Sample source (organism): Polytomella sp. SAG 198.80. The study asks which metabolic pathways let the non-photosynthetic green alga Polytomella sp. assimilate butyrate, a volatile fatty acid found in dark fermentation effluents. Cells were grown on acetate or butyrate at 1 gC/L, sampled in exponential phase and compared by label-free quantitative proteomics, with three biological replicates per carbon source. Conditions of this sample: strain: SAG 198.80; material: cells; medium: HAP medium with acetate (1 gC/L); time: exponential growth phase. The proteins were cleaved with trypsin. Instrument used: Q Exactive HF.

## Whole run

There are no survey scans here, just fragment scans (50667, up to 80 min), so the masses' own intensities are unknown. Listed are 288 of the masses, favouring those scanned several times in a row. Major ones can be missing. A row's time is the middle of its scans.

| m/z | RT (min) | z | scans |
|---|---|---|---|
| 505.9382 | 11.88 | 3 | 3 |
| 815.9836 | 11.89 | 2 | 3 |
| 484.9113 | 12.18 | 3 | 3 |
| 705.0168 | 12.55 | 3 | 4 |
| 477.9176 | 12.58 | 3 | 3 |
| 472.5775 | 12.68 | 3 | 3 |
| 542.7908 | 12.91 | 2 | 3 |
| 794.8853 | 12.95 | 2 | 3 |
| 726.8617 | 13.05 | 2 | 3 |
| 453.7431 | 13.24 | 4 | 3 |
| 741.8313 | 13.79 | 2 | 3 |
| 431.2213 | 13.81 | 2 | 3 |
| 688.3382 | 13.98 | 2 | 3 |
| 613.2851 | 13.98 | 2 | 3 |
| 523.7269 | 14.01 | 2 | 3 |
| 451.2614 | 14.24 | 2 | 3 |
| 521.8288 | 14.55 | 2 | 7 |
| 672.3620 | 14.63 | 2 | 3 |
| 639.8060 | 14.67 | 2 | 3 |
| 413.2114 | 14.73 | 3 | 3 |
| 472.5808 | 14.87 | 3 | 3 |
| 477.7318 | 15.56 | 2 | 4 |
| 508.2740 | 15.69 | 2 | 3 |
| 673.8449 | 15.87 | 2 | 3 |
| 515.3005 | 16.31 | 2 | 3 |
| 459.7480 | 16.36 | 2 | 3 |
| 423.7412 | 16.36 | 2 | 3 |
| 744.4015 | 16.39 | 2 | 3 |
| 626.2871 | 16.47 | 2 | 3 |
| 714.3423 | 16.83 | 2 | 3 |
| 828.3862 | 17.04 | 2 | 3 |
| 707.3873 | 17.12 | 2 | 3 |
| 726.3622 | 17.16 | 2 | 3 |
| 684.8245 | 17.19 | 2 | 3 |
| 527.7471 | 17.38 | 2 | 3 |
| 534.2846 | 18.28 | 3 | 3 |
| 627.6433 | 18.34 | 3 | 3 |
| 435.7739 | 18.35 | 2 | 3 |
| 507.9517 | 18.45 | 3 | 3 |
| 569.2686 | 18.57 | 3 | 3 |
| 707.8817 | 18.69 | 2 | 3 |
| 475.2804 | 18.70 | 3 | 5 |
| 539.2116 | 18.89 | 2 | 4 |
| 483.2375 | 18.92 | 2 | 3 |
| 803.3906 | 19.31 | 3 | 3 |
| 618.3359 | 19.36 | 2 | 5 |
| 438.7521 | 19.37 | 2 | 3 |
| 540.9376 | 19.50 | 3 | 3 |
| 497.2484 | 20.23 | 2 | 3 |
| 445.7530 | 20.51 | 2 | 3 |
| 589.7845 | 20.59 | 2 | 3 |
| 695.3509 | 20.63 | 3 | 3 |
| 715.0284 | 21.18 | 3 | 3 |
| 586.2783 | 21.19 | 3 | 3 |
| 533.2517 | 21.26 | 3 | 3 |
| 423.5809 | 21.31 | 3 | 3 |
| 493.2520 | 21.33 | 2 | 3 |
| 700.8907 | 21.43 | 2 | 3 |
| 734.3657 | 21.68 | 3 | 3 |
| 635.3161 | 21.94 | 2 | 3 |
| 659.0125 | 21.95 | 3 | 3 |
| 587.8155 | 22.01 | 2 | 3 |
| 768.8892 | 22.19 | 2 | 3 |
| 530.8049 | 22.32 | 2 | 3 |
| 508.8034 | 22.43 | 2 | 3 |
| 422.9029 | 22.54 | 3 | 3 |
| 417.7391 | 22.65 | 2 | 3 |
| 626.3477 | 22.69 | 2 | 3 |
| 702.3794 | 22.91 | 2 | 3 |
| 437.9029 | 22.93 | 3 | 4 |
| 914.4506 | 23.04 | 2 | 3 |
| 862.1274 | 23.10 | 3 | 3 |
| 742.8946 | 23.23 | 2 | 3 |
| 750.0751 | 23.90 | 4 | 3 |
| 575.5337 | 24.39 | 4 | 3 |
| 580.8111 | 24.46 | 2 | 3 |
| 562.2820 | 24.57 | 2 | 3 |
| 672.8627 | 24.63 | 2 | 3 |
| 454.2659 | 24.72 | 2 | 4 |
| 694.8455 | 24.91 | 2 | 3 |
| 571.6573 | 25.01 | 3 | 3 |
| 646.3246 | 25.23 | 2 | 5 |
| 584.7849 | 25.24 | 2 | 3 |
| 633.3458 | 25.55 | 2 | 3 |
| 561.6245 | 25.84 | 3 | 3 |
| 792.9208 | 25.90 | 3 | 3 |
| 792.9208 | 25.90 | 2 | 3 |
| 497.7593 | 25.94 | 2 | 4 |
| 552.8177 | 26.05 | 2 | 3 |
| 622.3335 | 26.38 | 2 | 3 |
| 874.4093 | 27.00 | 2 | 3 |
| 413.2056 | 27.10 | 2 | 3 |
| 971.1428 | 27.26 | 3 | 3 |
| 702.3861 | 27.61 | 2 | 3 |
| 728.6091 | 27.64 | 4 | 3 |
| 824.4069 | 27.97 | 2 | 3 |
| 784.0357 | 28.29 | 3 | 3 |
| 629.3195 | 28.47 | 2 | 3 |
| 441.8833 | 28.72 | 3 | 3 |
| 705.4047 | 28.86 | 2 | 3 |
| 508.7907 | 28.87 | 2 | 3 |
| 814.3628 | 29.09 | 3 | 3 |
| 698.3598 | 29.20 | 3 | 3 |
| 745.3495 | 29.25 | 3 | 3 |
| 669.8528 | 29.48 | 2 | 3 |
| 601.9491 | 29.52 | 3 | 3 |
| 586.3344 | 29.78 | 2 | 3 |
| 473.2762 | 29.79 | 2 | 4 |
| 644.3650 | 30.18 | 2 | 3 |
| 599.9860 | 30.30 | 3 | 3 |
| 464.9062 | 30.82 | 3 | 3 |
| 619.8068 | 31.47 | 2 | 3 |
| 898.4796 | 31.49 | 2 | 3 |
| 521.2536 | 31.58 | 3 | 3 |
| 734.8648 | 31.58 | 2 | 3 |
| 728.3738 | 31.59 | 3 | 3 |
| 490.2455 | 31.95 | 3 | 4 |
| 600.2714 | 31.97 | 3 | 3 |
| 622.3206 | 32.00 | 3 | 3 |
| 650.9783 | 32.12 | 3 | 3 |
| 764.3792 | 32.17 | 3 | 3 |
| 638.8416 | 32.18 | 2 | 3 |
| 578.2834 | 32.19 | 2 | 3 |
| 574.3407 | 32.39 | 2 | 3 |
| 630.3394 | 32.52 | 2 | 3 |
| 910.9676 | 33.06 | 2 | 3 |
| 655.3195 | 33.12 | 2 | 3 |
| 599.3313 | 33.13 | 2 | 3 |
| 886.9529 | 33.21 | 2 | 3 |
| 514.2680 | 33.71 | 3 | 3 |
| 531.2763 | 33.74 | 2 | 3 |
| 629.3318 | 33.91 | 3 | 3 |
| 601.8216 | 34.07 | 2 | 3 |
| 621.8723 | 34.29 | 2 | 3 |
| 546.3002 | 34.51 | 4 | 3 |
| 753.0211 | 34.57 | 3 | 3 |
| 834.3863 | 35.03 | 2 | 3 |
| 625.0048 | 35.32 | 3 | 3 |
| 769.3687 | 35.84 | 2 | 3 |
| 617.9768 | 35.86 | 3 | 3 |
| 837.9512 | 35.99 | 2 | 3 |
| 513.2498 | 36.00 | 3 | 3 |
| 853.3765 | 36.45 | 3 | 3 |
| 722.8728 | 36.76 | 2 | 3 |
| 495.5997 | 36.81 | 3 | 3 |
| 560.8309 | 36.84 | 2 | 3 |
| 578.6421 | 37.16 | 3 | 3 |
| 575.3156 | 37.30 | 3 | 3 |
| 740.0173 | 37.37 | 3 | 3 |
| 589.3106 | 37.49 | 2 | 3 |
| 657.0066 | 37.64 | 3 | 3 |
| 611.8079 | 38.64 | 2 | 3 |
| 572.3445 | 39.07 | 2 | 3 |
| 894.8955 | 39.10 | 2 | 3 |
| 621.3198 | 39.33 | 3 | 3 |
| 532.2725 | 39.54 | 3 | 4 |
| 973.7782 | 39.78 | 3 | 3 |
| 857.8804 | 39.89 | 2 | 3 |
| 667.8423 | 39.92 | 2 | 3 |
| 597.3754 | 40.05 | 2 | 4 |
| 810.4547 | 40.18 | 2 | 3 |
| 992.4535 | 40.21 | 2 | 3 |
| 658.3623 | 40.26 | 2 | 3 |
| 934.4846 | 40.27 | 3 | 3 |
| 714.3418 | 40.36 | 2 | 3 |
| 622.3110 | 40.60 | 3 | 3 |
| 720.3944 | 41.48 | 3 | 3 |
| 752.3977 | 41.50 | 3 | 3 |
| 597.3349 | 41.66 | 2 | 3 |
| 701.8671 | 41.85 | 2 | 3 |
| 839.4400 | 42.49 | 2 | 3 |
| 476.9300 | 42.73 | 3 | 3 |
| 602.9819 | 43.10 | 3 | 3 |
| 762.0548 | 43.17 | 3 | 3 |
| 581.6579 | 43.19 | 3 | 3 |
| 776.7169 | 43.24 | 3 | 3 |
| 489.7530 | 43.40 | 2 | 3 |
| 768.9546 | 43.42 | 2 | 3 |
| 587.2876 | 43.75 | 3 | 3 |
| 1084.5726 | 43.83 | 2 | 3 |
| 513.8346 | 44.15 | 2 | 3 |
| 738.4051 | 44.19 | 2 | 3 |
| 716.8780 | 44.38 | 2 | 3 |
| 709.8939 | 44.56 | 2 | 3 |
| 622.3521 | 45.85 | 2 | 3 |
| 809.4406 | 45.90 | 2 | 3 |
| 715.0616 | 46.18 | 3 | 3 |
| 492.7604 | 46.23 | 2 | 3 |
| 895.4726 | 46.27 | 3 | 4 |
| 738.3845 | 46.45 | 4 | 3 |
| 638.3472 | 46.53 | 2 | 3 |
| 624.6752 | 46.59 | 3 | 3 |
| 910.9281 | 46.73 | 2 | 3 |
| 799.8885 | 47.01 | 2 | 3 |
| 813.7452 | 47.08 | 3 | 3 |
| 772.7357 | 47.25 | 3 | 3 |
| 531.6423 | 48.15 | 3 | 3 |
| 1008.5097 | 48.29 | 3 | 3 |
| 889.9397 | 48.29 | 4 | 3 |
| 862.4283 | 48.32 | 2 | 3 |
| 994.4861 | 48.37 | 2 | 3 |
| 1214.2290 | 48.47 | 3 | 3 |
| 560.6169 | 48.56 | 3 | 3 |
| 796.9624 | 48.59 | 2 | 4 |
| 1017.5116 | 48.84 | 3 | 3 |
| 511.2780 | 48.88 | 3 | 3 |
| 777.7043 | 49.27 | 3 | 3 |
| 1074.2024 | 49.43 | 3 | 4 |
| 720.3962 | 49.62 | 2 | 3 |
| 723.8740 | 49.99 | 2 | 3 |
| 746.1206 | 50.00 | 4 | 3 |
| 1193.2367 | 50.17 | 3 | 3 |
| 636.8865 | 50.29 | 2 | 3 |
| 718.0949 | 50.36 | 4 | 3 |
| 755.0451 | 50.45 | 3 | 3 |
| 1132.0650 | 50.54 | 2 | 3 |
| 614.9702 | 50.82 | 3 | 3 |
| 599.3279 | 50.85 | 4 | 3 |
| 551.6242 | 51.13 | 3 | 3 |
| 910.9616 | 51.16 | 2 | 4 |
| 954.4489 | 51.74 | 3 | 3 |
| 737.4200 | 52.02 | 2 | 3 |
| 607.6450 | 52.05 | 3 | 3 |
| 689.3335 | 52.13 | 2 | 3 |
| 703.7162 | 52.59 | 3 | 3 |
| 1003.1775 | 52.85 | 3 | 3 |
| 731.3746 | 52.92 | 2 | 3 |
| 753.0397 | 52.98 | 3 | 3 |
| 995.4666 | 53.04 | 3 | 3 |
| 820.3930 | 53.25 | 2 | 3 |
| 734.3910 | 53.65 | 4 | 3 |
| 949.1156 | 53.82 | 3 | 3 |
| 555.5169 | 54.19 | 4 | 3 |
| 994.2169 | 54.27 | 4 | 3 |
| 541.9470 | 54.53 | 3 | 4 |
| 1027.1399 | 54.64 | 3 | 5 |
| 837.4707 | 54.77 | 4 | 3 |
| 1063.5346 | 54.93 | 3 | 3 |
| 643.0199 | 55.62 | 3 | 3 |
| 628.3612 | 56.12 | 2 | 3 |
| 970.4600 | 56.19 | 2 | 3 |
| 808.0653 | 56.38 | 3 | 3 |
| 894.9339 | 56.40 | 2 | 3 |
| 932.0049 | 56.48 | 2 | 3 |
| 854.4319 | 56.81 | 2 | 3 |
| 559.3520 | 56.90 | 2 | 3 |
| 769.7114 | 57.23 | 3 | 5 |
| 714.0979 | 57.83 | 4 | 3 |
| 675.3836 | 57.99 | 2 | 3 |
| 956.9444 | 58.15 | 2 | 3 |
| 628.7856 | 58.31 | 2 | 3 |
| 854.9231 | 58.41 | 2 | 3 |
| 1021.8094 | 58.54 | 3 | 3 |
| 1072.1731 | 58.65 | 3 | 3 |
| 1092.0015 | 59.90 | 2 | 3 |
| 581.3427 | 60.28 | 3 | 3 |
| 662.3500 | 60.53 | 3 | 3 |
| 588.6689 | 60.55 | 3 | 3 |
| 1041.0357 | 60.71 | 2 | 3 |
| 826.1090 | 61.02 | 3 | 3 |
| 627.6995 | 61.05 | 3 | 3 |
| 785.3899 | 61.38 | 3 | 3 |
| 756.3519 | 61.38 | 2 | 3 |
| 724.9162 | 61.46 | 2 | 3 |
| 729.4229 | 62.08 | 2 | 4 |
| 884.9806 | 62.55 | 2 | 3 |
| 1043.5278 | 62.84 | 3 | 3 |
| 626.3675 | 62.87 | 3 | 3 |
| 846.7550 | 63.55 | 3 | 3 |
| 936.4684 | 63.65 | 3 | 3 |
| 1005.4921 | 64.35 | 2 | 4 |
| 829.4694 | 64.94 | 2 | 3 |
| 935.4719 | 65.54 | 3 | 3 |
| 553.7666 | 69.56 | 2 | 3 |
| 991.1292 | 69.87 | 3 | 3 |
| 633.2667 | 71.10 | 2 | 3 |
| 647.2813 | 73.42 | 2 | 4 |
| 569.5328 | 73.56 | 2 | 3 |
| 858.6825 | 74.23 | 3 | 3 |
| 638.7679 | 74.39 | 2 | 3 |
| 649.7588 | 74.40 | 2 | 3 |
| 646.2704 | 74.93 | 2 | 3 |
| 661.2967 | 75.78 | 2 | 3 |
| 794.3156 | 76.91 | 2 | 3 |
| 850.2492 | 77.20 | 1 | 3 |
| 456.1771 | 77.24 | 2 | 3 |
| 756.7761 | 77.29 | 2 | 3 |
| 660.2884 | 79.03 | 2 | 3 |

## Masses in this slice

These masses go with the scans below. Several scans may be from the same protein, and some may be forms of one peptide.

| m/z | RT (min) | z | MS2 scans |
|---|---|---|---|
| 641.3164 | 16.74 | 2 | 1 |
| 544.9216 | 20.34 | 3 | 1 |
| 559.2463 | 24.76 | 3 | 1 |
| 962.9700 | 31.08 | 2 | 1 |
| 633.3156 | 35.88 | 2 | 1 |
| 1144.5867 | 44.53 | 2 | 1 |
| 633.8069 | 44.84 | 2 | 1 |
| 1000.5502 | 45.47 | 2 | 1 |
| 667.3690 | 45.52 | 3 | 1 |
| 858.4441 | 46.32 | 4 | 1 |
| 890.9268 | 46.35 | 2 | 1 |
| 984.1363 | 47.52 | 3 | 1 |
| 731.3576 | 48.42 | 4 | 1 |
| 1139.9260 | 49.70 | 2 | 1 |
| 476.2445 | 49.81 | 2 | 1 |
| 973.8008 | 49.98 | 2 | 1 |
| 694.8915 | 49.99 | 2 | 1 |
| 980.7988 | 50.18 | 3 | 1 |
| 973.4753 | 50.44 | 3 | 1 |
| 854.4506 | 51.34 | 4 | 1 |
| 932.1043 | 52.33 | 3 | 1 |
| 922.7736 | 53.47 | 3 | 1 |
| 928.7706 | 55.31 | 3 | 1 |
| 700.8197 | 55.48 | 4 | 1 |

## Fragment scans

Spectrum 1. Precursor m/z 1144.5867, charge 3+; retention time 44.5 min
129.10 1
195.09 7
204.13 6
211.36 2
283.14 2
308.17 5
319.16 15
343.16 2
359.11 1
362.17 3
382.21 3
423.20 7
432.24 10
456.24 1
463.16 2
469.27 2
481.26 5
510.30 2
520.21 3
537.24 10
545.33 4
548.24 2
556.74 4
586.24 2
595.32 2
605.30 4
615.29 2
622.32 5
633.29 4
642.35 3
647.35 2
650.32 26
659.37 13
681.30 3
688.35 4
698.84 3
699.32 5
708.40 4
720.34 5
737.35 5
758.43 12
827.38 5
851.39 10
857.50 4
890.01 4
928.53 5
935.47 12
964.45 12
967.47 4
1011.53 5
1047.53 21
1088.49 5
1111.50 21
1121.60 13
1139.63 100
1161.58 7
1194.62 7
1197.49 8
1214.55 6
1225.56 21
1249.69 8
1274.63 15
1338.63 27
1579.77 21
Fragment ions:
129.10,y1-H2O
195.09,b2
204.13,y2
283.14,int PNA
308.17,b3
319.16,y3
343.16,int LDN
382.21,int PNAV
423.20,b4
432.24,y4
456.24,int LDNI
463.16,int SNNM[Oxidation]
520.21,b5-NH3
537.24,b5
545.33,y5
556.74,b10 2+
622.32,a6
633.29,b6-NH3
642.35,y6-NH3
650.32,b6
659.37,y6
737.35,b7
758.43,y7
851.39,b8
857.50,y8
928.53,y9
1139.63,y11
1225.56,b11
1338.63,b12
1579.77,b15
Proposed sequence: GHLDNISNNM[Oxidation]LIGAINIDNEKPNAVVNLLN[Deamidated]GK 99%
Protein: Aconitate hydratase (PPAR00522_LOCUS18565, A0A7S0YT76, Polytomella parva)

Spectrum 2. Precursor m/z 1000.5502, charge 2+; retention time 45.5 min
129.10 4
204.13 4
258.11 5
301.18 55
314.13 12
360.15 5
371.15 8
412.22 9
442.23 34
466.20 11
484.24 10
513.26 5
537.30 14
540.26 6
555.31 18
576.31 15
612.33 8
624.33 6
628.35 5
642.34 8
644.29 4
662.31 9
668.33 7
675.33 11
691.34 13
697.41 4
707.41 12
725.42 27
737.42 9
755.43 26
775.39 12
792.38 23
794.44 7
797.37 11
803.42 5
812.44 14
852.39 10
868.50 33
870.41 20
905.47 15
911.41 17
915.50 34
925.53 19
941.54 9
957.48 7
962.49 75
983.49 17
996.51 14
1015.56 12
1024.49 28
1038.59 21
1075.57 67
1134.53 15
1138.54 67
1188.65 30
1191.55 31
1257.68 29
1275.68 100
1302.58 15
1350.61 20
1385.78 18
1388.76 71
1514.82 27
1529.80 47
Fragment ions:
129.10,y1-H2O
204.13,y2
301.18,y3
314.13,int PTD
412.22,y4-NH3
442.23,int PTDK
484.24,b5
555.31,int PTDKL
576.31,y5
612.33,b6
642.34,int PTDKLS
691.34,y6
697.41,a7
707.41,b7-H2O
725.42,b7
792.38,y7
794.44,b8-H2O
812.44,b8
905.47,y8
915.50,y17 2+
925.53,b9
962.49,y9
1075.57,y10
1188.65,y11
1257.68,y12-H2O
1275.68,y12
1388.76,y13
Proposed sequence: VAPTDKLSILGLTDFQPGK 99%
Protein: Aconitate hydratase (PPAR00522_LOCUS18565, A0A7S0YT76, Polytomella parva)

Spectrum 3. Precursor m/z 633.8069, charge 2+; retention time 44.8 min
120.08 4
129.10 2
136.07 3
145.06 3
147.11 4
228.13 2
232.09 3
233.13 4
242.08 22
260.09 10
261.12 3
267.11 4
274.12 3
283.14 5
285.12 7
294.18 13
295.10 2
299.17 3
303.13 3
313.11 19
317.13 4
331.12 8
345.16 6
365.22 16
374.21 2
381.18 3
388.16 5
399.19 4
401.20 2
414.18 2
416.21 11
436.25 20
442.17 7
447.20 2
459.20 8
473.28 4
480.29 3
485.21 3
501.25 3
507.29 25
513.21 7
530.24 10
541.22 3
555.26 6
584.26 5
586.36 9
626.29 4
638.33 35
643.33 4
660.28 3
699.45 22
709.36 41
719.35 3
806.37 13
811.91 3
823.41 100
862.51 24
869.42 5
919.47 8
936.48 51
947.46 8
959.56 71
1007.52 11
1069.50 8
Fragment ions:
120.08,imm. F
129.10,y1-H2O
145.06,a2
147.11,y1
228.13,int LN
232.09,a3
242.08,b3-H2O
260.09,b3
274.12,int AMA
294.18,y2
299.17,int ALN
303.13,a4
313.11,b4-H2O
317.13,int NAM
331.12,b4
345.16,int AMAA
365.22,y3
388.16,int NAMA
436.25,y4
507.29,y5
541.22,b6-NH3
638.33,y6
709.36,y7
806.37,y8-NH3
823.41,y8
919.47,y9-NH3
936.48,y9
Proposed sequence: N[Deamidated]GSALNAMAAAFK 98%
Protein: Aconitate hydratase (PPAR00522_LOCUS18565, A0A7S0YT76, Polytomella parva)

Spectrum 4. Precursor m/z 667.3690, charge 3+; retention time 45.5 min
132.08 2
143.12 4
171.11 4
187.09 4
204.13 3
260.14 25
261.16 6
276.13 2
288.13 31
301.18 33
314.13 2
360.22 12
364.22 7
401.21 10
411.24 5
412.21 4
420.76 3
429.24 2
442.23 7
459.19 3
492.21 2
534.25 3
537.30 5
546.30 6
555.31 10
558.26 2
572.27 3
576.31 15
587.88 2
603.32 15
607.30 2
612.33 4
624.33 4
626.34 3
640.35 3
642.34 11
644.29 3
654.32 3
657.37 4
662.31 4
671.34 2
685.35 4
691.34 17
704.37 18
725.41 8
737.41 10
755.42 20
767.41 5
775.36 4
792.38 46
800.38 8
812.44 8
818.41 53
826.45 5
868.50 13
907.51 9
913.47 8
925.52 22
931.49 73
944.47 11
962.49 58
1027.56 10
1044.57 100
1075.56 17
Same neutral mass as scan 2, at another charge and at about the same time. The peaks in common include that scan's b9, y2, y3, y5, y6, y7, y9 and y10.
Fragment ions:
143.12,a2
171.11,b2
204.13,y2
301.18,y3
314.13,int PTD
412.21,y4-NH3
429.24,y4
442.23,int PTDK
492.21,int TDFQ
555.31,int PTDKL
576.31,y5
612.33,b6
642.34,int PTDKLS
691.34,y6
725.41,b7
775.36,y7-NH3
792.38,y7
812.44,b8
907.51,b9-H2O
925.52,b9
944.47,y9-H2O
962.49,y9
1075.56,y10
Proposed sequence: VAPTDKLSILGLTDFQPGK 99%
Protein: Aconitate hydratase (PPAR00522_LOCUS18565, A0A7S0YT76, Polytomella parva)

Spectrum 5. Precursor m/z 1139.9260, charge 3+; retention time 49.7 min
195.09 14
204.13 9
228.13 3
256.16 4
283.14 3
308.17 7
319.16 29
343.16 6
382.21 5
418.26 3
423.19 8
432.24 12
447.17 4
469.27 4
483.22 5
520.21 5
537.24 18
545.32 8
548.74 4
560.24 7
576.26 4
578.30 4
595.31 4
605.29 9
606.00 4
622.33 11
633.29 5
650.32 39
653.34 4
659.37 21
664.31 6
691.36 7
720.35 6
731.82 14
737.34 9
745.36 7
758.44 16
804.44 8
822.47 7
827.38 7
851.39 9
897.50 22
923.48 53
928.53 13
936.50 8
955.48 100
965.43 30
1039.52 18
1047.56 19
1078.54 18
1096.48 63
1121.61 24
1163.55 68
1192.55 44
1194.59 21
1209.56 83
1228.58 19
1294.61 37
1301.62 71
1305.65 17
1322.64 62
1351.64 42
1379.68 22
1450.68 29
Fragment ions:
195.09,b2
204.13,y2
228.13,int NI
283.14,int PNA
308.17,b3
319.16,y3
343.16,int LDN
382.21,int PNAV
423.19,b4
432.24,y4
483.22,b9 2+
520.21,b5-NH3
537.24,b5
545.32,y5
548.74,b10 2+
595.31,int PNAVVN
605.29,b11 2+
622.33,a6
633.29,b6-NH3
650.32,b6
659.37,y6
737.34,b7
758.44,y7
851.39,b8
928.53,y9
965.43,b9
1047.56,y20 2+
1096.48,b10
1192.55,b11-NH3
1209.56,b11
1322.64,b12
1379.68,b13
1450.68,b14
Proposed sequence: GHLDNISNNMLIGAINIDNEKPNAVVNLLN[Deamidated]GK with an M+2 precursor 90%
Protein: Aconitate hydratase (PPAR00522_LOCUS18565, A0A7S0YT76, Polytomella parva)

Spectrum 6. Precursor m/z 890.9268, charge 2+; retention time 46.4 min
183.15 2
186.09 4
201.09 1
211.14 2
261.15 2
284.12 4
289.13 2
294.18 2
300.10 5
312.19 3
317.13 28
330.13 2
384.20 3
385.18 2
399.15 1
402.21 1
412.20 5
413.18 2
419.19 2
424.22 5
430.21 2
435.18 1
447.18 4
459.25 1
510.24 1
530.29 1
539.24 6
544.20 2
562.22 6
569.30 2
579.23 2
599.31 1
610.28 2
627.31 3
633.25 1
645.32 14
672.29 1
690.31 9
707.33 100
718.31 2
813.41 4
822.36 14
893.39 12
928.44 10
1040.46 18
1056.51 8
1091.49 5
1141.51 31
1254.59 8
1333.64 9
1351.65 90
Fragment ions:
183.15,int LP-CO
186.09,b2
211.14,int LP
261.15,y2
284.12,int ADP
289.13,a3
294.18,int PLT-H2O
300.10,b3-NH3
312.19,int PLT
317.13,b3
399.15,int DPAD
402.21,a4
412.20,b4-H2O
413.18,b4-NH3
424.22,y3
430.21,b4
435.18,int TFAD
447.18,int PADY
459.25,int PLTF
530.29,int PLTFA
539.24,y4
610.28,y5
645.32,int PLTFAD
690.31,y6-NH3
707.33,y6
822.36,y7
893.39,y8
1040.46,y9
1056.51,b10-H2O
1141.51,y10
1254.59,y11
1333.64,y12-H2O
1351.65,y12
Proposed sequence: QGMLPLTFADPADYNK 99%
Protein: Aconitate hydratase (PPAR00522_LOCUS18565, A0A7S0YT76, Polytomella parva)

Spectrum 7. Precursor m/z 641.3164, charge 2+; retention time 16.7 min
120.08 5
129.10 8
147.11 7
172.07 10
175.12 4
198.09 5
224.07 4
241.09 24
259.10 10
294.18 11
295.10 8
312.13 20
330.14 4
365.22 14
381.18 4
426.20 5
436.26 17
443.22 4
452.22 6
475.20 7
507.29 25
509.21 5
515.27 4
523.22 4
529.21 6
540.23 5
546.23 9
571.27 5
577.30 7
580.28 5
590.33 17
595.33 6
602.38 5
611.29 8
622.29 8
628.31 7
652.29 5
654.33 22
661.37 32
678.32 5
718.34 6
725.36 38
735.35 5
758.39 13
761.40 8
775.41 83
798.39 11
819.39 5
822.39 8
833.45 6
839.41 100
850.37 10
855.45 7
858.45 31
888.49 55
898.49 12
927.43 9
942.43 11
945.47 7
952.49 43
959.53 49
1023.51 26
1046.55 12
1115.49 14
Relative to scan 3, the neutral mass is about 15.02 Da heavier. The peaks in common include that scan's y1, y2, y3, y4 and y5.
Fragment ions:
120.08,imm. F
129.10,y1-H2O
147.11,y1
172.07,b2
241.09,b3-H2O
259.10,b3
294.18,y2
312.13,b4-H2O
330.14,b4
365.22,y3
426.20,b5-NH3
436.26,y4
443.22,b5
507.29,y5
540.23,b6-NH3
590.33,y6-CH4SO
628.31,b7
654.33,y6
661.37,y7-CH4SO
725.36,y7
775.41,y8-CH4SO
822.39,y8-NH3
839.41,y8
888.49,y9-CH4SO
952.49,y9
959.53,y10-CH4SO
Proposed sequence: NGSALNAM[Oxidation]AAAFK 99%
Protein: Aconitate hydratase (PPAR00522_LOCUS18565, A0A7S0YT76, Polytomella parva)

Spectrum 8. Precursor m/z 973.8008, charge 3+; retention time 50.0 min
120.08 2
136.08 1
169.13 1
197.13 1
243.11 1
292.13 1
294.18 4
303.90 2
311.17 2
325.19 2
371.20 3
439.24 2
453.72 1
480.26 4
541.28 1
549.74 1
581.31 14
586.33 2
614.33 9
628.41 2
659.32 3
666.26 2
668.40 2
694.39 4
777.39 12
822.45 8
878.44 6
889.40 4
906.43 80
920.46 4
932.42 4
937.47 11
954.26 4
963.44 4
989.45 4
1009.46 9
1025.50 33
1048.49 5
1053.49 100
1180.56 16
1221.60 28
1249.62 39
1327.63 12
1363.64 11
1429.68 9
Fragment ions:
120.08,b2-NH3 2+
136.08,imm. Y
169.13,int PV-CO
197.13,int PV
243.11,int NQ
294.18,y2
311.17,int PVN
371.20,b3
453.72,b8 2+
480.26,y3
581.31,y4
586.33,a6
614.33,b6
694.39,y5
777.39,b7
822.45,y6
878.44,a8
889.40,b8-NH3
906.43,b8
920.46,y7-NH3
937.47,y7
1025.50,a9
1053.49,b9
1180.56,y9
1249.62,b11
1327.63,y10
Proposed sequence: RVDGSVYEFPVNQTFNEN[Deamidated]QITWFK 98%
Protein: Aconitate hydratase (PPAR00522_LOCUS18565, A0A7S0YT76, Polytomella parva)

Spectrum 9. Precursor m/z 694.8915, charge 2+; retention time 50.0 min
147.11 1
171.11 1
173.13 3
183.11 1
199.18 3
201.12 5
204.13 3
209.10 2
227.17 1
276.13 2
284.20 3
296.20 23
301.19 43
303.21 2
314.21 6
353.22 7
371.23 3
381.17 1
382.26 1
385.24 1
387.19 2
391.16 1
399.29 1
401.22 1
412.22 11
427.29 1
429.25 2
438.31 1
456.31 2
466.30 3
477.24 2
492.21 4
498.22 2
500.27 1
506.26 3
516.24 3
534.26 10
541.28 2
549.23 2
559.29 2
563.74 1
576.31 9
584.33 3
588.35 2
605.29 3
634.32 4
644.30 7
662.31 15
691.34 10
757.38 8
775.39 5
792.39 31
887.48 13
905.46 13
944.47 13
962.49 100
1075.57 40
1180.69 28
Relative to scan 4, this peptide measures about 611.32 Da lighter. Recurring here: scan 4's y2, y3, y4, y5, y6, y7, y9 and y10. Shifted by that mass: that scan's b8 to 201.12 (b2 here), b9 to 314.21 (b3 here).
Fragment ions:
147.11,y1
171.11,int LG
173.13,a2
183.11,b2-H2O
199.18,int IL-CO
201.12,b2
204.13,y2
227.17,int IL
276.13,int FQ
284.20,int ILG
296.20,b3-H2O
301.19,y3
314.21,b3
371.23,int SILG
385.24,int LGLT
387.19,int GLTD
391.16,int DFQ
399.29,a4
412.22,y4-NH3
427.29,b4
429.25,y4
466.30,b5-H2O
477.24,int LTDF
492.21,int TDFQ
576.31,y5
691.34,y6
792.39,y7
905.46,y8
944.47,y9-H2O
962.49,y9
1075.57,y10
Proposed sequence: LSILGLTDFQPGK 99%
Protein: Aconitate hydratase (PPAR00522_LOCUS18565, A0A7S0YT76, Polytomella parva)

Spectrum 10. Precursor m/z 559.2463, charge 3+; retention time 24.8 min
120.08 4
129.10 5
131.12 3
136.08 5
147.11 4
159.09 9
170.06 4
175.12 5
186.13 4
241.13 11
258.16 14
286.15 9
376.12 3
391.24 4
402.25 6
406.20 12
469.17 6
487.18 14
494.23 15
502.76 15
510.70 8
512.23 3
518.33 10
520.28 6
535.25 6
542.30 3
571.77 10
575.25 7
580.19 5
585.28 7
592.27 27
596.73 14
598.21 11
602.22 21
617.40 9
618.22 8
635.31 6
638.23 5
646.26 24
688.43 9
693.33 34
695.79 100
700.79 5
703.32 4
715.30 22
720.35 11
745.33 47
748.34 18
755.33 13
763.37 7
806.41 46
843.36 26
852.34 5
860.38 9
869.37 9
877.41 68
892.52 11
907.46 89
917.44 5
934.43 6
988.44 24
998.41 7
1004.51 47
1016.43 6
Fragment ions:
136.08,imm. Y
159.09,imm. W
175.12,y1
258.16,a2
286.15,b2
406.20,y4
510.70,y9 2+
535.25,y5
592.27,y6
596.73,y11 2+
646.26,y12 2+
695.79,y13 2+
745.33,y14 2+
755.33,y7
869.37,y8
Proposed sequence: WVVVGDENYGEGSSR, carrying a sodium ion in place of a proton (+21.982 Da) at an undetermined site 90%
Protein: Aconitate hydratase (PPAR00522_LOCUS18565, A0A7S0YT76, Polytomella parva)

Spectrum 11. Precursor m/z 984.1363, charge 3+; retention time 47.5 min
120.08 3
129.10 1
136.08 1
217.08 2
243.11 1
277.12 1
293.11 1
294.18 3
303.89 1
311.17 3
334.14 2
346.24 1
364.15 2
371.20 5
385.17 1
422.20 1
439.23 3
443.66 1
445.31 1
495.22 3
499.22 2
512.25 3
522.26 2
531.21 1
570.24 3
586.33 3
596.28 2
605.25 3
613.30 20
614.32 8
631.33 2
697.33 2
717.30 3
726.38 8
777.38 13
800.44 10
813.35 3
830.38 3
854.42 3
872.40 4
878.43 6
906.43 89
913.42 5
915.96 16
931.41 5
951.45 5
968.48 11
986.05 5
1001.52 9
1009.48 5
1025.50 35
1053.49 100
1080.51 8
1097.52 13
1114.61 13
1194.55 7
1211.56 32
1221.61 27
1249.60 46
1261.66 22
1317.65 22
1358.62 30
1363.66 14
Relative to scan 8, the neutral mass is about 31.01 Da heavier. Recurring here: that scan's b3, b6, b7, b8, b9, b11 and y2. Moved by the same mass: that scan's y7 to 968.48, y9 to 1211.56, y10 to 1358.62.
Fragment ions:
120.08,b2-NH3 2+
129.10,y1-H2O
136.08,imm. Y
243.11,int NQ
277.12,int EF
294.18,y2
311.17,int PVN
371.20,b3
495.22,y3-NH3
512.25,y3
613.30,y4
614.32,b6
726.38,y5
777.38,b7
854.42,y6
878.43,a8
906.43,b8
951.45,y7-NH3
968.48,y7
1025.50,a9
1053.49,b9
1080.51,y8-NH3
1097.52,y8
1194.55,y9-NH3
1211.56,y9
1221.61,a11
1249.60,b11
1358.62,y10
1363.66,b12
Proposed sequence: RVDGSVYEFPVNQTFNENQITW[Dioxidation]FK 90%
Protein: Aconitate hydratase (PPAR00522_LOCUS18565, A0A7S0YT76, Polytomella parva)

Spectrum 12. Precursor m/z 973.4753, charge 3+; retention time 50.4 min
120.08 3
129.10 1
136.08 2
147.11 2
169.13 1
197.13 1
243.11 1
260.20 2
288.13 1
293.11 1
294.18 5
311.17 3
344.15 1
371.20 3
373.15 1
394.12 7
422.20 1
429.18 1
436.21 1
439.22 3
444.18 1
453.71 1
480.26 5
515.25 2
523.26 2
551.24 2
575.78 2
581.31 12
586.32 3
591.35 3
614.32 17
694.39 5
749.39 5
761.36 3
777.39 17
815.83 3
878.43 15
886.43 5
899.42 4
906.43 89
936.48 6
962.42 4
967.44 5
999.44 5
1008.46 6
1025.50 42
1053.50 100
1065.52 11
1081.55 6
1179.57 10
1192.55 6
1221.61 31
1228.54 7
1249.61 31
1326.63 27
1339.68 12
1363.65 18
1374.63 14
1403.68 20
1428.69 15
Compared with scan 8, the neutral mass is about 0.98 Da lighter. Shared peaks include scan 8's b8, b8 2+, b9, b11, y2, y3, y4 and y5. Moved by the same mass: that scan's y7 to 936.48, y9 to 1179.57, y10 to 1326.63.
Fragment ions:
120.08,b2-NH3 2+
129.10,y1-H2O
136.08,imm. Y
147.11,y1
169.13,int PV-CO
197.13,int PV
243.11,int NQ
288.13,int TW
293.11,int YE
294.18,y2
311.17,int PVN
371.20,b3
439.22,int PVNQ
453.71,b8 2+
480.26,y3
515.25,b5
575.78,b10 2+
581.31,y4
614.32,b6
694.39,y5
749.39,a7
777.39,b7
878.43,a8
906.43,b8
936.48,y7
1025.50,a9
1053.50,b9
1065.52,y8
1179.57,y9
1249.61,b11
1326.63,y10
1363.65,b12
Proposed sequence: RVDGSVYEFPVNQTFNENQITWFK 99%
Protein: Aconitate hydratase (PPAR00522_LOCUS18565, A0A7S0YT76, Polytomella parva)

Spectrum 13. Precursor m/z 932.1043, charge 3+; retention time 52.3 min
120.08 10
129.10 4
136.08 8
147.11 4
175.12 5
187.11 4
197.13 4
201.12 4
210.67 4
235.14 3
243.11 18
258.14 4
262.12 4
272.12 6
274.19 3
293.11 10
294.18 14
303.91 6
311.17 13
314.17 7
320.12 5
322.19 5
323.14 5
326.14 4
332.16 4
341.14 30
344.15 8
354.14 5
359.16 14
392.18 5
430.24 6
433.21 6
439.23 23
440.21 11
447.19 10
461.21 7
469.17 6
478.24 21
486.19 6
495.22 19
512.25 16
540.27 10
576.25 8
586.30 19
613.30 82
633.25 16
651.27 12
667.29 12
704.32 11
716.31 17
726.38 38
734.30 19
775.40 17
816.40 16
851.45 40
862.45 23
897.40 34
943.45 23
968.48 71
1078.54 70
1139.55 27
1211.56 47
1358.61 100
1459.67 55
Compared with scan 11, this peptide measures about 156.10 Da lighter. Recurring here: that scan's y2, y3, y4, y5, y7, y9 and y10. Moved by the same mass: that scan's b9 to 897.40 (b8 here).
Fragment ions:
120.08,imm. F
129.10,y1-H2O
136.08,imm. Y
147.11,y1
187.11,a2
197.13,int PV
262.12,int FN
272.12,b3
293.11,int YE
294.18,y2
311.17,int PVN
320.12,int TW[Dioxidation]
341.14,b4-H2O
359.16,b4
392.18,int VYE
433.21,int ITW[Dioxidation]
439.23,int PVNQ
440.21,b5-H2O
486.19,int NENQ
495.22,y3-NH3
512.25,y3
540.27,y8-H2O 2+
613.30,y4
726.38,y5
897.40,b8
968.48,y7
1211.56,y9
1358.61,y10
1459.67,y11
Proposed sequence: VDGSVYEFPVNQTFNENQITW[Dioxidation]FK 90%
Protein: Aconitate hydratase (PPAR00522_LOCUS18565, A0A7S0YT76, Polytomella parva)

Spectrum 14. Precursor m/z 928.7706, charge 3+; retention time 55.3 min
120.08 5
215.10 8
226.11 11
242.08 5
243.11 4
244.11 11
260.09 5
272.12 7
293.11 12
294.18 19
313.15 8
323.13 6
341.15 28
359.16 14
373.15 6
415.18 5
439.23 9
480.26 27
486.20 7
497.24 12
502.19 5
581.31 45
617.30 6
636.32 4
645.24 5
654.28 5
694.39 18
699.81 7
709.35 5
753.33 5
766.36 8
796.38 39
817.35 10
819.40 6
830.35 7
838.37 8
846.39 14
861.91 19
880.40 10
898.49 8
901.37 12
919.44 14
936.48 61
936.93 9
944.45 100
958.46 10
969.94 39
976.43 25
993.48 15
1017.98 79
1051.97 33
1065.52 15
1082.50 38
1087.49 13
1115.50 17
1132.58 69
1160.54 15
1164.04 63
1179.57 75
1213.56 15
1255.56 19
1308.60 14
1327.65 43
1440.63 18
Fragment ions: none
Proposed sequence: no peptide assigned

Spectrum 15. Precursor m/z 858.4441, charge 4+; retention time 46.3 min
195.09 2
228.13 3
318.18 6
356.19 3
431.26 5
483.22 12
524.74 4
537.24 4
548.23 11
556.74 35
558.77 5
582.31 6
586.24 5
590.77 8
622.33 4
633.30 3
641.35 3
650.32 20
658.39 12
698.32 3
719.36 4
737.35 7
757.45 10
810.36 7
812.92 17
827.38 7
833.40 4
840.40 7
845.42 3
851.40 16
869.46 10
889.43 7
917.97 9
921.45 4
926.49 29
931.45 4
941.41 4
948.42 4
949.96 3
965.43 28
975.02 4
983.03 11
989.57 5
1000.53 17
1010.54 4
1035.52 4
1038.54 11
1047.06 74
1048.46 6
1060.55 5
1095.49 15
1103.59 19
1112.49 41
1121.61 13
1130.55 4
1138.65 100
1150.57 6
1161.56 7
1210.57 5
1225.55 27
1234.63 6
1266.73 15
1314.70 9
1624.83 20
Against scan 1, this peptide measures about 0.99 Da lighter. Recurring here: that scan's b2, b5, b6, b7, b8, b10 2+ and b11. Shifted by that mass: scan 1's y3 to 318.18, y4 to 431.26, y6 to 658.39, y7 to 757.45, y11 to 1138.65.
Fragment ions:
195.09,b2
228.13,int NI
318.18,y3
356.19,int GAIN
431.26,y4
483.22,b9 2+
537.24,b5
548.23,b10-NH3 2+
556.74,b10 2+
622.33,a6
633.30,b6-NH3
641.35,y6-NH3
650.32,b6
658.39,y6
698.32,b13 2+
737.35,b7
757.45,y7
812.92,y15 2+
833.40,b8-H2O
851.40,b8
869.46,y16 2+
917.97,y17-NH3 2+
926.49,y17 2+
948.42,b9-NH3
965.43,b9
983.03,y18 2+
1038.54,b29 3+
1047.06,y20 2+
1103.59,y21 2+
1112.49,b10
1121.61,y11-NH3
1138.65,y11
1225.55,b11
1266.73,y12
1624.83,y15
Proposed sequence: GHLDNISNNM[Oxidation]LIGAINIDNEKPNAVVNLLNGK 99%
Protein: Aconitate hydratase (PPAR00522_LOCUS18565, A0A7S0YT76, Polytomella parva)

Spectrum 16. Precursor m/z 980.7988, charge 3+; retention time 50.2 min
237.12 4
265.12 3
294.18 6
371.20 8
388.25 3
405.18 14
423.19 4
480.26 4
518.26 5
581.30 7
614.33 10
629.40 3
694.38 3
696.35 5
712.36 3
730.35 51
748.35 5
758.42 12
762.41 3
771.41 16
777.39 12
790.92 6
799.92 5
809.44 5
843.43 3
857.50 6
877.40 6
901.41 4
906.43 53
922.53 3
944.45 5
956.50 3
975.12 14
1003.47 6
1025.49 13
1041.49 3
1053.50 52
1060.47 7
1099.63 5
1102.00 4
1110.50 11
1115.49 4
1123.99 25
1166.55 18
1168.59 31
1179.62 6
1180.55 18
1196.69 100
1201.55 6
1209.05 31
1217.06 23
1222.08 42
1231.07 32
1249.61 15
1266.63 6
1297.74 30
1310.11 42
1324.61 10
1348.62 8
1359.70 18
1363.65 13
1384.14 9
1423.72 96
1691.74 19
Relative to scan 12, this peptide measures about 21.97 Da heavier. Shared peaks include that scan's b8, b9, b11, b12, y2, y3, y4 and y5. Shifted by that mass: scan 12's y9 to 1201.55, y10 to 1348.62.
Fragment ions:
294.18,y2
371.20,b3
480.26,y3
581.30,y4
614.33,b6
694.38,y5
777.39,b7
906.43,b8
944.45,y15 2+
975.12,parent-NH3 3+
1053.50,b9
1115.49,b19-NH3 2+
1123.99,b19 2+
1180.55,b20 2+
1201.55,y9
1222.08,b21-H2O 2+
1231.07,b21 2+
1249.61,b11
1348.62,y10
1363.65,b12
1384.14,y23-NH3 2+
1691.74,y13
Proposed sequence: RVDGSVYEFPVNQTFNENQITWFK plus a sodium ion in place of a proton (+21.982 Da), site not determined 90%
Protein: Aconitate hydratase (PPAR00522_LOCUS18565, A0A7S0YT76, Polytomella parva)

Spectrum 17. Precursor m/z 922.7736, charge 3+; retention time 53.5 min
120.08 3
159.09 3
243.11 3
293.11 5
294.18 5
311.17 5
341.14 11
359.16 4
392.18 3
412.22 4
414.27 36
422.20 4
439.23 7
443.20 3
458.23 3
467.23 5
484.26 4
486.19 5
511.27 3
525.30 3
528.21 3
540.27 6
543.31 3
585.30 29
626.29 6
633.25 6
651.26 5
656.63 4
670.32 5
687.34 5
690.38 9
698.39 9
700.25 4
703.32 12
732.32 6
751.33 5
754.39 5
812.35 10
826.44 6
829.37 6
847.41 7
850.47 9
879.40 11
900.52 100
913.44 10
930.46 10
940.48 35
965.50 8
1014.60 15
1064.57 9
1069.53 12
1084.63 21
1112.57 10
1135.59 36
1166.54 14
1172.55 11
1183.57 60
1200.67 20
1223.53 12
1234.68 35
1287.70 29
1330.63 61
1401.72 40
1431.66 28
Against scan 13, the neutral mass is about 27.99 Da lighter. Recurring here: scan 13's b4 and y2. Moved by the same mass: scan 13's y3 to 484.26, y4 to 585.30, y5 to 698.39, y7 to 940.48, y9 to 1183.57.
Fragment ions:
120.08,imm. F
159.09,imm. W
294.18,y2
311.17,int PVN
341.14,b4-H2O
359.16,b4
439.23,int PVNQ
458.23,b5
467.23,y3-NH3
484.26,y3
486.19,int NENQ
540.27,int PVNQT
585.30,y4
687.34,int PVNQTF
698.39,y5
732.32,b7-H2O
826.44,y6
879.40,b8-H2O
940.48,y7
1069.53,y8
1166.54,y9-NH3
1183.57,y9
1330.63,y10
1431.66,y11
Proposed sequence: VDGSVYEFPVNQTFNENQITW[Trp->Kynurenin]FK 90%
Protein: Aconitate hydratase (PPAR00522_LOCUS18565, A0A7S0YT76, Polytomella parva)

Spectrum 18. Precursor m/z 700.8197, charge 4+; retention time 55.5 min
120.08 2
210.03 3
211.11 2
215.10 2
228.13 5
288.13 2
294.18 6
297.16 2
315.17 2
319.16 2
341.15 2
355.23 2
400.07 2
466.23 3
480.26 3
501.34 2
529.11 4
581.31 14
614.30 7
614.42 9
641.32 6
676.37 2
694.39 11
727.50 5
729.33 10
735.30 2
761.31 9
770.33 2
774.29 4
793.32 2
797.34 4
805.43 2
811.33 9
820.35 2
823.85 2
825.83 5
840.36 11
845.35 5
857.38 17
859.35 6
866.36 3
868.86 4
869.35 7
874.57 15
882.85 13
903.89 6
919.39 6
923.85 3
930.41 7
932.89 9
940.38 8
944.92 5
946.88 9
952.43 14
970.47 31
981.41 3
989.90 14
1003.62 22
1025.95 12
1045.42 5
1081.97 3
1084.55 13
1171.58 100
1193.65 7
Fragment ions:
120.08,imm. F
215.10,b2
294.18,y2
341.15,b4-H2O
480.26,y3
581.31,y4
676.37,y5-H2O
694.39,y5
797.34,y12 2+
805.43,y6-NH3
903.89,y14 2+
952.43,y15 2+
1025.95,y16 2+
1081.97,y17-NH3 2+
Proposed sequence: VDGSVYEFPVNQTFNENQITWFK, carrying a calcium ion in place of two protons (+37.947 Da) at an undetermined site 40%
Protein: Aconitate hydratase (PPAR00522_LOCUS18565, A0A7S0YT76, Polytomella parva), if the peptide is right

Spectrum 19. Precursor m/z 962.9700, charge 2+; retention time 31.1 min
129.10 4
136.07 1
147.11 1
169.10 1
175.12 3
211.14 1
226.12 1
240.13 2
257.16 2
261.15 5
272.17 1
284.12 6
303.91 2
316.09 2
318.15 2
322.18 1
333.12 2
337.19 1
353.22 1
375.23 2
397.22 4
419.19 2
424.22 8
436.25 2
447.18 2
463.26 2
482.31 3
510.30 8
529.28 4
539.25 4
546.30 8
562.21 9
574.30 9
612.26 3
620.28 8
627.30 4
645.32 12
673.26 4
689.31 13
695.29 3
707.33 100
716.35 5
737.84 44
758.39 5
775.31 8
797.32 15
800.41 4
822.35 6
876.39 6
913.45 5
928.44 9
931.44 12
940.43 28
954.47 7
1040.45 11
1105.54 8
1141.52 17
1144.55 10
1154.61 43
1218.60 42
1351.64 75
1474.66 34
Relative to scan 6, the neutral mass is about 144.09 Da heavier. Shared peaks include scan 6's y2, y3, y4, y6, y7, y9, y10 and y12. Shifted by that mass: scan 6's b4 to 574.30 (b5 here).
Fragment ions:
129.10,y1-H2O
136.07,imm. Y
147.11,y1
169.10,int PA
211.14,int LP
240.13,b2-NH3
257.16,b2
261.15,y2
284.12,int ADP
318.15,int GM[Oxidation]L
333.12,int QGM[Oxidation]
397.22,b4-CH4SO
424.22,y3
510.30,b5-CH4SO
539.25,y4
546.30,a5
574.30,b5
645.32,int PLTFAD
707.33,y6
822.35,y7
876.39,y8-NH3
954.47,parent-NH3 2+
1040.45,y9
1141.52,y10
1154.61,b11-CH4SO
1218.60,b11
1351.64,y12
Proposed sequence: KQGM[Oxidation]LPLTFADPADYNK 99%
Protein: Aconitate hydratase (PPAR00522_LOCUS18565, A0A7S0YT76, Polytomella parva)

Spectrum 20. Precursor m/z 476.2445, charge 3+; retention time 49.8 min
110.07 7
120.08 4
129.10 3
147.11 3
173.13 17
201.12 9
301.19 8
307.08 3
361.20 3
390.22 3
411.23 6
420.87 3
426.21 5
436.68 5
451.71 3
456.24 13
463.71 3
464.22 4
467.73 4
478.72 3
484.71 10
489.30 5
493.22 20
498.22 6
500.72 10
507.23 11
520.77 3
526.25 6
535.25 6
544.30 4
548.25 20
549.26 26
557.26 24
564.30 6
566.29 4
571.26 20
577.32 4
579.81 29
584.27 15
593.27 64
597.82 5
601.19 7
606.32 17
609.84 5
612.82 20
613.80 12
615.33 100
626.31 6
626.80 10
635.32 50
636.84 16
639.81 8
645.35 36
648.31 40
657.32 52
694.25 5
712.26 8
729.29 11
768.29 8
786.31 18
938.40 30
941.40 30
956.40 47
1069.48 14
Compared with scan 9, this peptide measures about 37.94 Da heavier. The peaks in common include scan 9's b2, y1 and y3. Shifted by that mass: scan 9's y6 to 729.29.
Fragment ions:
120.08,imm. F
129.10,y1-H2O
147.11,y1
173.13,a2
201.12,b2
301.19,y3
411.23,y4-H2O
500.72,y9 2+
548.25,y10-H2O 2+
557.26,y10 2+
613.80,y11 2+
648.31,y12-H2O 2+
657.32,y12 2+
712.26,y6-NH3
729.29,y6
Proposed sequence: LSILGLTDFQPGK with a calcium ion in place of two protons (+37.947 Da) (unlocalised) 90%
Protein: Aconitate hydratase (PPAR00522_LOCUS18565, A0A7S0YT76, Polytomella parva)

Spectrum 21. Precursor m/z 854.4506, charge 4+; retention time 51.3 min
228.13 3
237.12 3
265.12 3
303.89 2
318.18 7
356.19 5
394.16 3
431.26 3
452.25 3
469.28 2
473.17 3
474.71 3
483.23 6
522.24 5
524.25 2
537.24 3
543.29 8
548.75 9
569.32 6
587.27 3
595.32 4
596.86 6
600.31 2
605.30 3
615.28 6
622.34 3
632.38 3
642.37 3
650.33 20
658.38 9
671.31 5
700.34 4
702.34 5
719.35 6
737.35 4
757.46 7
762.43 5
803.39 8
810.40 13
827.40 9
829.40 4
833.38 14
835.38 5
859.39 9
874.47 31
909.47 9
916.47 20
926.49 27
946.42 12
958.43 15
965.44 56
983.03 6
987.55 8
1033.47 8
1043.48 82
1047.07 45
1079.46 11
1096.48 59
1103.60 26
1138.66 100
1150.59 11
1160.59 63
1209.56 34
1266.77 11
Compared with scan 15, this peptide measures about 15.97 Da lighter. The peaks in common include scan 15's y4, y6, y7, y11, y17 2+, y18 2+, y20 2+ and y21 2+. Moved by the same mass, divided by the ion's charge: scan 15's b10 2+ to 548.75, b11 to 1209.56.
Fragment ions:
228.13,int NI
318.18,y3
356.19,int GAIN
431.26,y4
474.71,b9-NH3 2+
483.23,b9 2+
537.24,b5
548.75,b10 2+
595.32,int PNAVVN
650.33,b6
658.38,y6
719.35,b7-H2O
737.35,b7
757.46,y7
833.38,b8-H2O
926.49,y17 2+
965.44,b9
983.03,y18 2+
1047.07,y20 2+
1079.46,b10-NH3
1096.48,b10
1103.60,y21 2+
1138.66,y11
1209.56,b11
1266.77,y12
Proposed sequence: GHLDNISNNMLIGAINIDNEKPNAVVNLLNGK 90%
Protein: Aconitate hydratase (PPAR00522_LOCUS18565, A0A7S0YT76, Polytomella parva)

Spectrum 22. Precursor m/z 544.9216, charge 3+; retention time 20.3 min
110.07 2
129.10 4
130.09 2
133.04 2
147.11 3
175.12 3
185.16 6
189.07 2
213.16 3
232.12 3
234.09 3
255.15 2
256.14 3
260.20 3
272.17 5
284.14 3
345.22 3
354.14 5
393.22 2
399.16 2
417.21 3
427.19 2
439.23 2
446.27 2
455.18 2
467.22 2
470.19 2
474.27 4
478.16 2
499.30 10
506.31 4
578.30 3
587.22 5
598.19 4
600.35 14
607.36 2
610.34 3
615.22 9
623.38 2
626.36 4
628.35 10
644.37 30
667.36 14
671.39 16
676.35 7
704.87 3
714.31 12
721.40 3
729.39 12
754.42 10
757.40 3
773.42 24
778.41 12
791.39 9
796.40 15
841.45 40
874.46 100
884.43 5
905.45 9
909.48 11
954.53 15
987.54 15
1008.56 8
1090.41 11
Fragment ions:
110.07,imm. H
129.10,y1-H2O
130.09,y1-NH3
133.04,a1
147.11,y1
234.09,a2
260.20,y2
272.17,y4 2+
399.16,b7-H2O 2+
446.27,y3
478.16,b4
578.30,y10 2+
587.22,a5
600.35,y5
615.22,b5
671.39,y6
754.42,y7-CH4SO
841.45,y8-CH4SO
905.45,y8
954.53,y9-CH4SO
1090.41,b10
Proposed sequence: C[Carbamidomethyl]TTDHISM[Oxidation]AGPWLK 99%
Protein: Aconitate hydratase (PPAR00522_LOCUS18565, A0A7S0YT76, Polytomella parva)

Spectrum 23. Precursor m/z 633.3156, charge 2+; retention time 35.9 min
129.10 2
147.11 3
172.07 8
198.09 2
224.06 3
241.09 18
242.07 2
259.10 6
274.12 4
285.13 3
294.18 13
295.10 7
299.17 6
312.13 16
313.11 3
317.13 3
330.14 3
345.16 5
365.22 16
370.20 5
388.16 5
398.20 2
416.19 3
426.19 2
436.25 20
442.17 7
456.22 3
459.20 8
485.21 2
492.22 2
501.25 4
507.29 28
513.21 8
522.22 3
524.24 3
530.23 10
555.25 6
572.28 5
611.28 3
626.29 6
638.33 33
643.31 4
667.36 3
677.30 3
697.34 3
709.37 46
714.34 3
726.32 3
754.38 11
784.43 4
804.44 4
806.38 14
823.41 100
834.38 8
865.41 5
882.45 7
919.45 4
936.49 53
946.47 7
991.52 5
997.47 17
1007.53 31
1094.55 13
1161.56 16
Compared with scan 3, the neutral mass is about 0.98 Da lighter. Recurring here: scan 3's y2, y3, y4, y5, y6, y7, y8 and y9. Shifted by that mass: scan 3's b3 to 259.10, b4 to 330.14.
Fragment ions:
129.10,y1-H2O
147.11,y1
172.07,b2
241.09,b3-H2O
242.07,b3-NH3
259.10,b3
274.12,int AMA
294.18,y2
299.17,int ALN
312.13,b4-H2O
317.13,int NAM
330.14,b4
345.16,int AMAA
365.22,y3
370.20,int ALNA
426.19,b5-NH3
436.25,y4
507.29,y5
611.28,b7-NH3
638.33,y6
709.37,y7
806.38,y8-NH3
823.41,y8
936.49,y9
1007.53,y10
1094.55,y11
Proposed sequence: NGSALNAMAAAFK 99%
Protein: Aconitate hydratase (PPAR00522_LOCUS18565, A0A7S0YT76, Polytomella parva)

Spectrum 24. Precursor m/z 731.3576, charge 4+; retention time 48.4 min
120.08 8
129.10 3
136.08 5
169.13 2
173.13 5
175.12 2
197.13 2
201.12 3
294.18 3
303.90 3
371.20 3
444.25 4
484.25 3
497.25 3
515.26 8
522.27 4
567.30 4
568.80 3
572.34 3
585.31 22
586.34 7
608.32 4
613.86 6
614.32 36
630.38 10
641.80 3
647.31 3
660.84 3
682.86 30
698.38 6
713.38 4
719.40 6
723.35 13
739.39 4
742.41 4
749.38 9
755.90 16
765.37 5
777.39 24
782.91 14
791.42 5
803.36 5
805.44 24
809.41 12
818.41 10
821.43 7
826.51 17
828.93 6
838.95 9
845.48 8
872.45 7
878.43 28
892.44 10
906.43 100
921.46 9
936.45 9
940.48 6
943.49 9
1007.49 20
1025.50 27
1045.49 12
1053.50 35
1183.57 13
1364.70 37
Compared with scan 12, this peptide measures about 4.00 Da heavier. Recurring here: that scan's b3, b5, b6, b7, b8, b9 and y2. Shifted by that mass: scan 12's y3 to 484.25, y4 to 585.31, y5 to 698.38, y7 to 940.48, y9 to 1183.57.
Fragment ions:
120.08,b2-NH3 2+
129.10,y1-H2O
136.08,imm. Y
169.13,int PV-CO
197.13,int PV
294.18,y2
371.20,b3
484.25,y3
497.25,b5-H2O
515.26,b5
567.30,y4-H2O
585.31,y4
614.32,b6
698.38,y5
777.39,b7
809.41,y6-NH3
878.43,y14-NH3 2+
906.43,b8
940.48,y7
1025.50,a9
1053.50,b9
1183.57,y9
Proposed sequence: RVDGSVYEFPVNQTFNENQITW[Trp->Kynurenin]FK 90%
Protein: Aconitate hydratase (PPAR00522_LOCUS18565, A0A7S0YT76, Polytomella parva)

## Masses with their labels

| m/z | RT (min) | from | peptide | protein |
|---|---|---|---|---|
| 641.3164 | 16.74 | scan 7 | NGSALNAM[Oxidation]AAAFK | Aconitate hydratase (A0A7S0YT76) |
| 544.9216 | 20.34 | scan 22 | C[Carbamidomethyl]TTDHISM[Oxidation]AGPWLK | Aconitate hydratase (A0A7S0YT76) |
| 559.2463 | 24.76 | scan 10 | WVVVGDENYGEGSSR plus a sodium ion in place of a proton (+21.982 Da), site not determined | Aconitate hydratase (A0A7S0YT76) |
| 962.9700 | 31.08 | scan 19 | KQGM[Oxidation]LPLTFADPADYNK | Aconitate hydratase (A0A7S0YT76) |
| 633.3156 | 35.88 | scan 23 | NGSALNAMAAAFK | Aconitate hydratase (A0A7S0YT76) |
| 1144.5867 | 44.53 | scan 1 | GHLDNISNNM[Oxidation]LIGAINIDNEKPNAVVNLLN[Deamidated]GK | Aconitate hydratase (A0A7S0YT76) |
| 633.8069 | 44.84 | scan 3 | N[Deamidated]GSALNAMAAAFK | Aconitate hydratase (A0A7S0YT76) |
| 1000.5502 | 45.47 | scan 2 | VAPTDKLSILGLTDFQPGK | Aconitate hydratase (A0A7S0YT76) |
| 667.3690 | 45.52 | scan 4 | VAPTDKLSILGLTDFQPGK | Aconitate hydratase (A0A7S0YT76) |
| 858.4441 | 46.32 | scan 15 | GHLDNISNNM[Oxidation]LIGAINIDNEKPNAVVNLLNGK | Aconitate hydratase (A0A7S0YT76) |
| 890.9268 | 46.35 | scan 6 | QGMLPLTFADPADYNK | Aconitate hydratase (A0A7S0YT76) |
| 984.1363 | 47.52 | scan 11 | RVDGSVYEFPVNQTFNENQITW[Dioxidation]FK | Aconitate hydratase (A0A7S0YT76) |
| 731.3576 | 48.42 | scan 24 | RVDGSVYEFPVNQTFNENQITW[Trp->Kynurenin]FK | Aconitate hydratase (A0A7S0YT76) |
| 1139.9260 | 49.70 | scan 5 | GHLDNISNNMLIGAINIDNEKPNAVVNLLN[Deamidated]GK with an M+2 precursor | Aconitate hydratase (A0A7S0YT76) |
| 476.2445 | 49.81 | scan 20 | LSILGLTDFQPGK with a calcium ion in place of two protons (+37.947 Da); the site is not settled | Aconitate hydratase (A0A7S0YT76) |
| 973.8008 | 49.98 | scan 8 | RVDGSVYEFPVNQTFNEN[Deamidated]QITWFK | Aconitate hydratase (A0A7S0YT76) |
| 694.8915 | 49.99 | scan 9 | LSILGLTDFQPGK | Aconitate hydratase (A0A7S0YT76) |
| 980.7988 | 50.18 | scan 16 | RVDGSVYEFPVNQTFNENQITWFK with a sodium ion in place of a proton (+21.982 Da); the site is not settled | Aconitate hydratase (A0A7S0YT76) |
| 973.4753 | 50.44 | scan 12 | RVDGSVYEFPVNQTFNENQITWFK | Aconitate hydratase (A0A7S0YT76) |
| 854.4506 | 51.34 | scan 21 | GHLDNISNNMLIGAINIDNEKPNAVVNLLNGK | Aconitate hydratase (A0A7S0YT76) |
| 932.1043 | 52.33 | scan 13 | VDGSVYEFPVNQTFNENQITW[Dioxidation]FK | Aconitate hydratase (A0A7S0YT76) |
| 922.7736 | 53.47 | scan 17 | VDGSVYEFPVNQTFNENQITW[Trp->Kynurenin]FK | Aconitate hydratase (A0A7S0YT76) |
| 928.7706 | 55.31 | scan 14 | unknown | - |
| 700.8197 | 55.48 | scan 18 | VDGSVYEFPVNQTFNENQITWFK with a calcium ion in place of two protons (+37.947 Da); the site is not settled (only a guess) | Aconitate hydratase (A0A7S0YT76), if the peptide is right |

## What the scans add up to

- Scans 1, 2, 3, 4, 5, 6, 7, 8, 9, 10, 11, 12, 13, 15, 16, 17, 19, 20, 21, 22, 23 and 24: 10 peptides of Aconitate hydratase (PPAR00522_LOCUS18565, A0A7S0YT76, Polytomella parva). These scans cover residues 240-253, 256-287, 305-319, 349-384 and 392-428 of its 433 residues. Scan 18 may belong here too.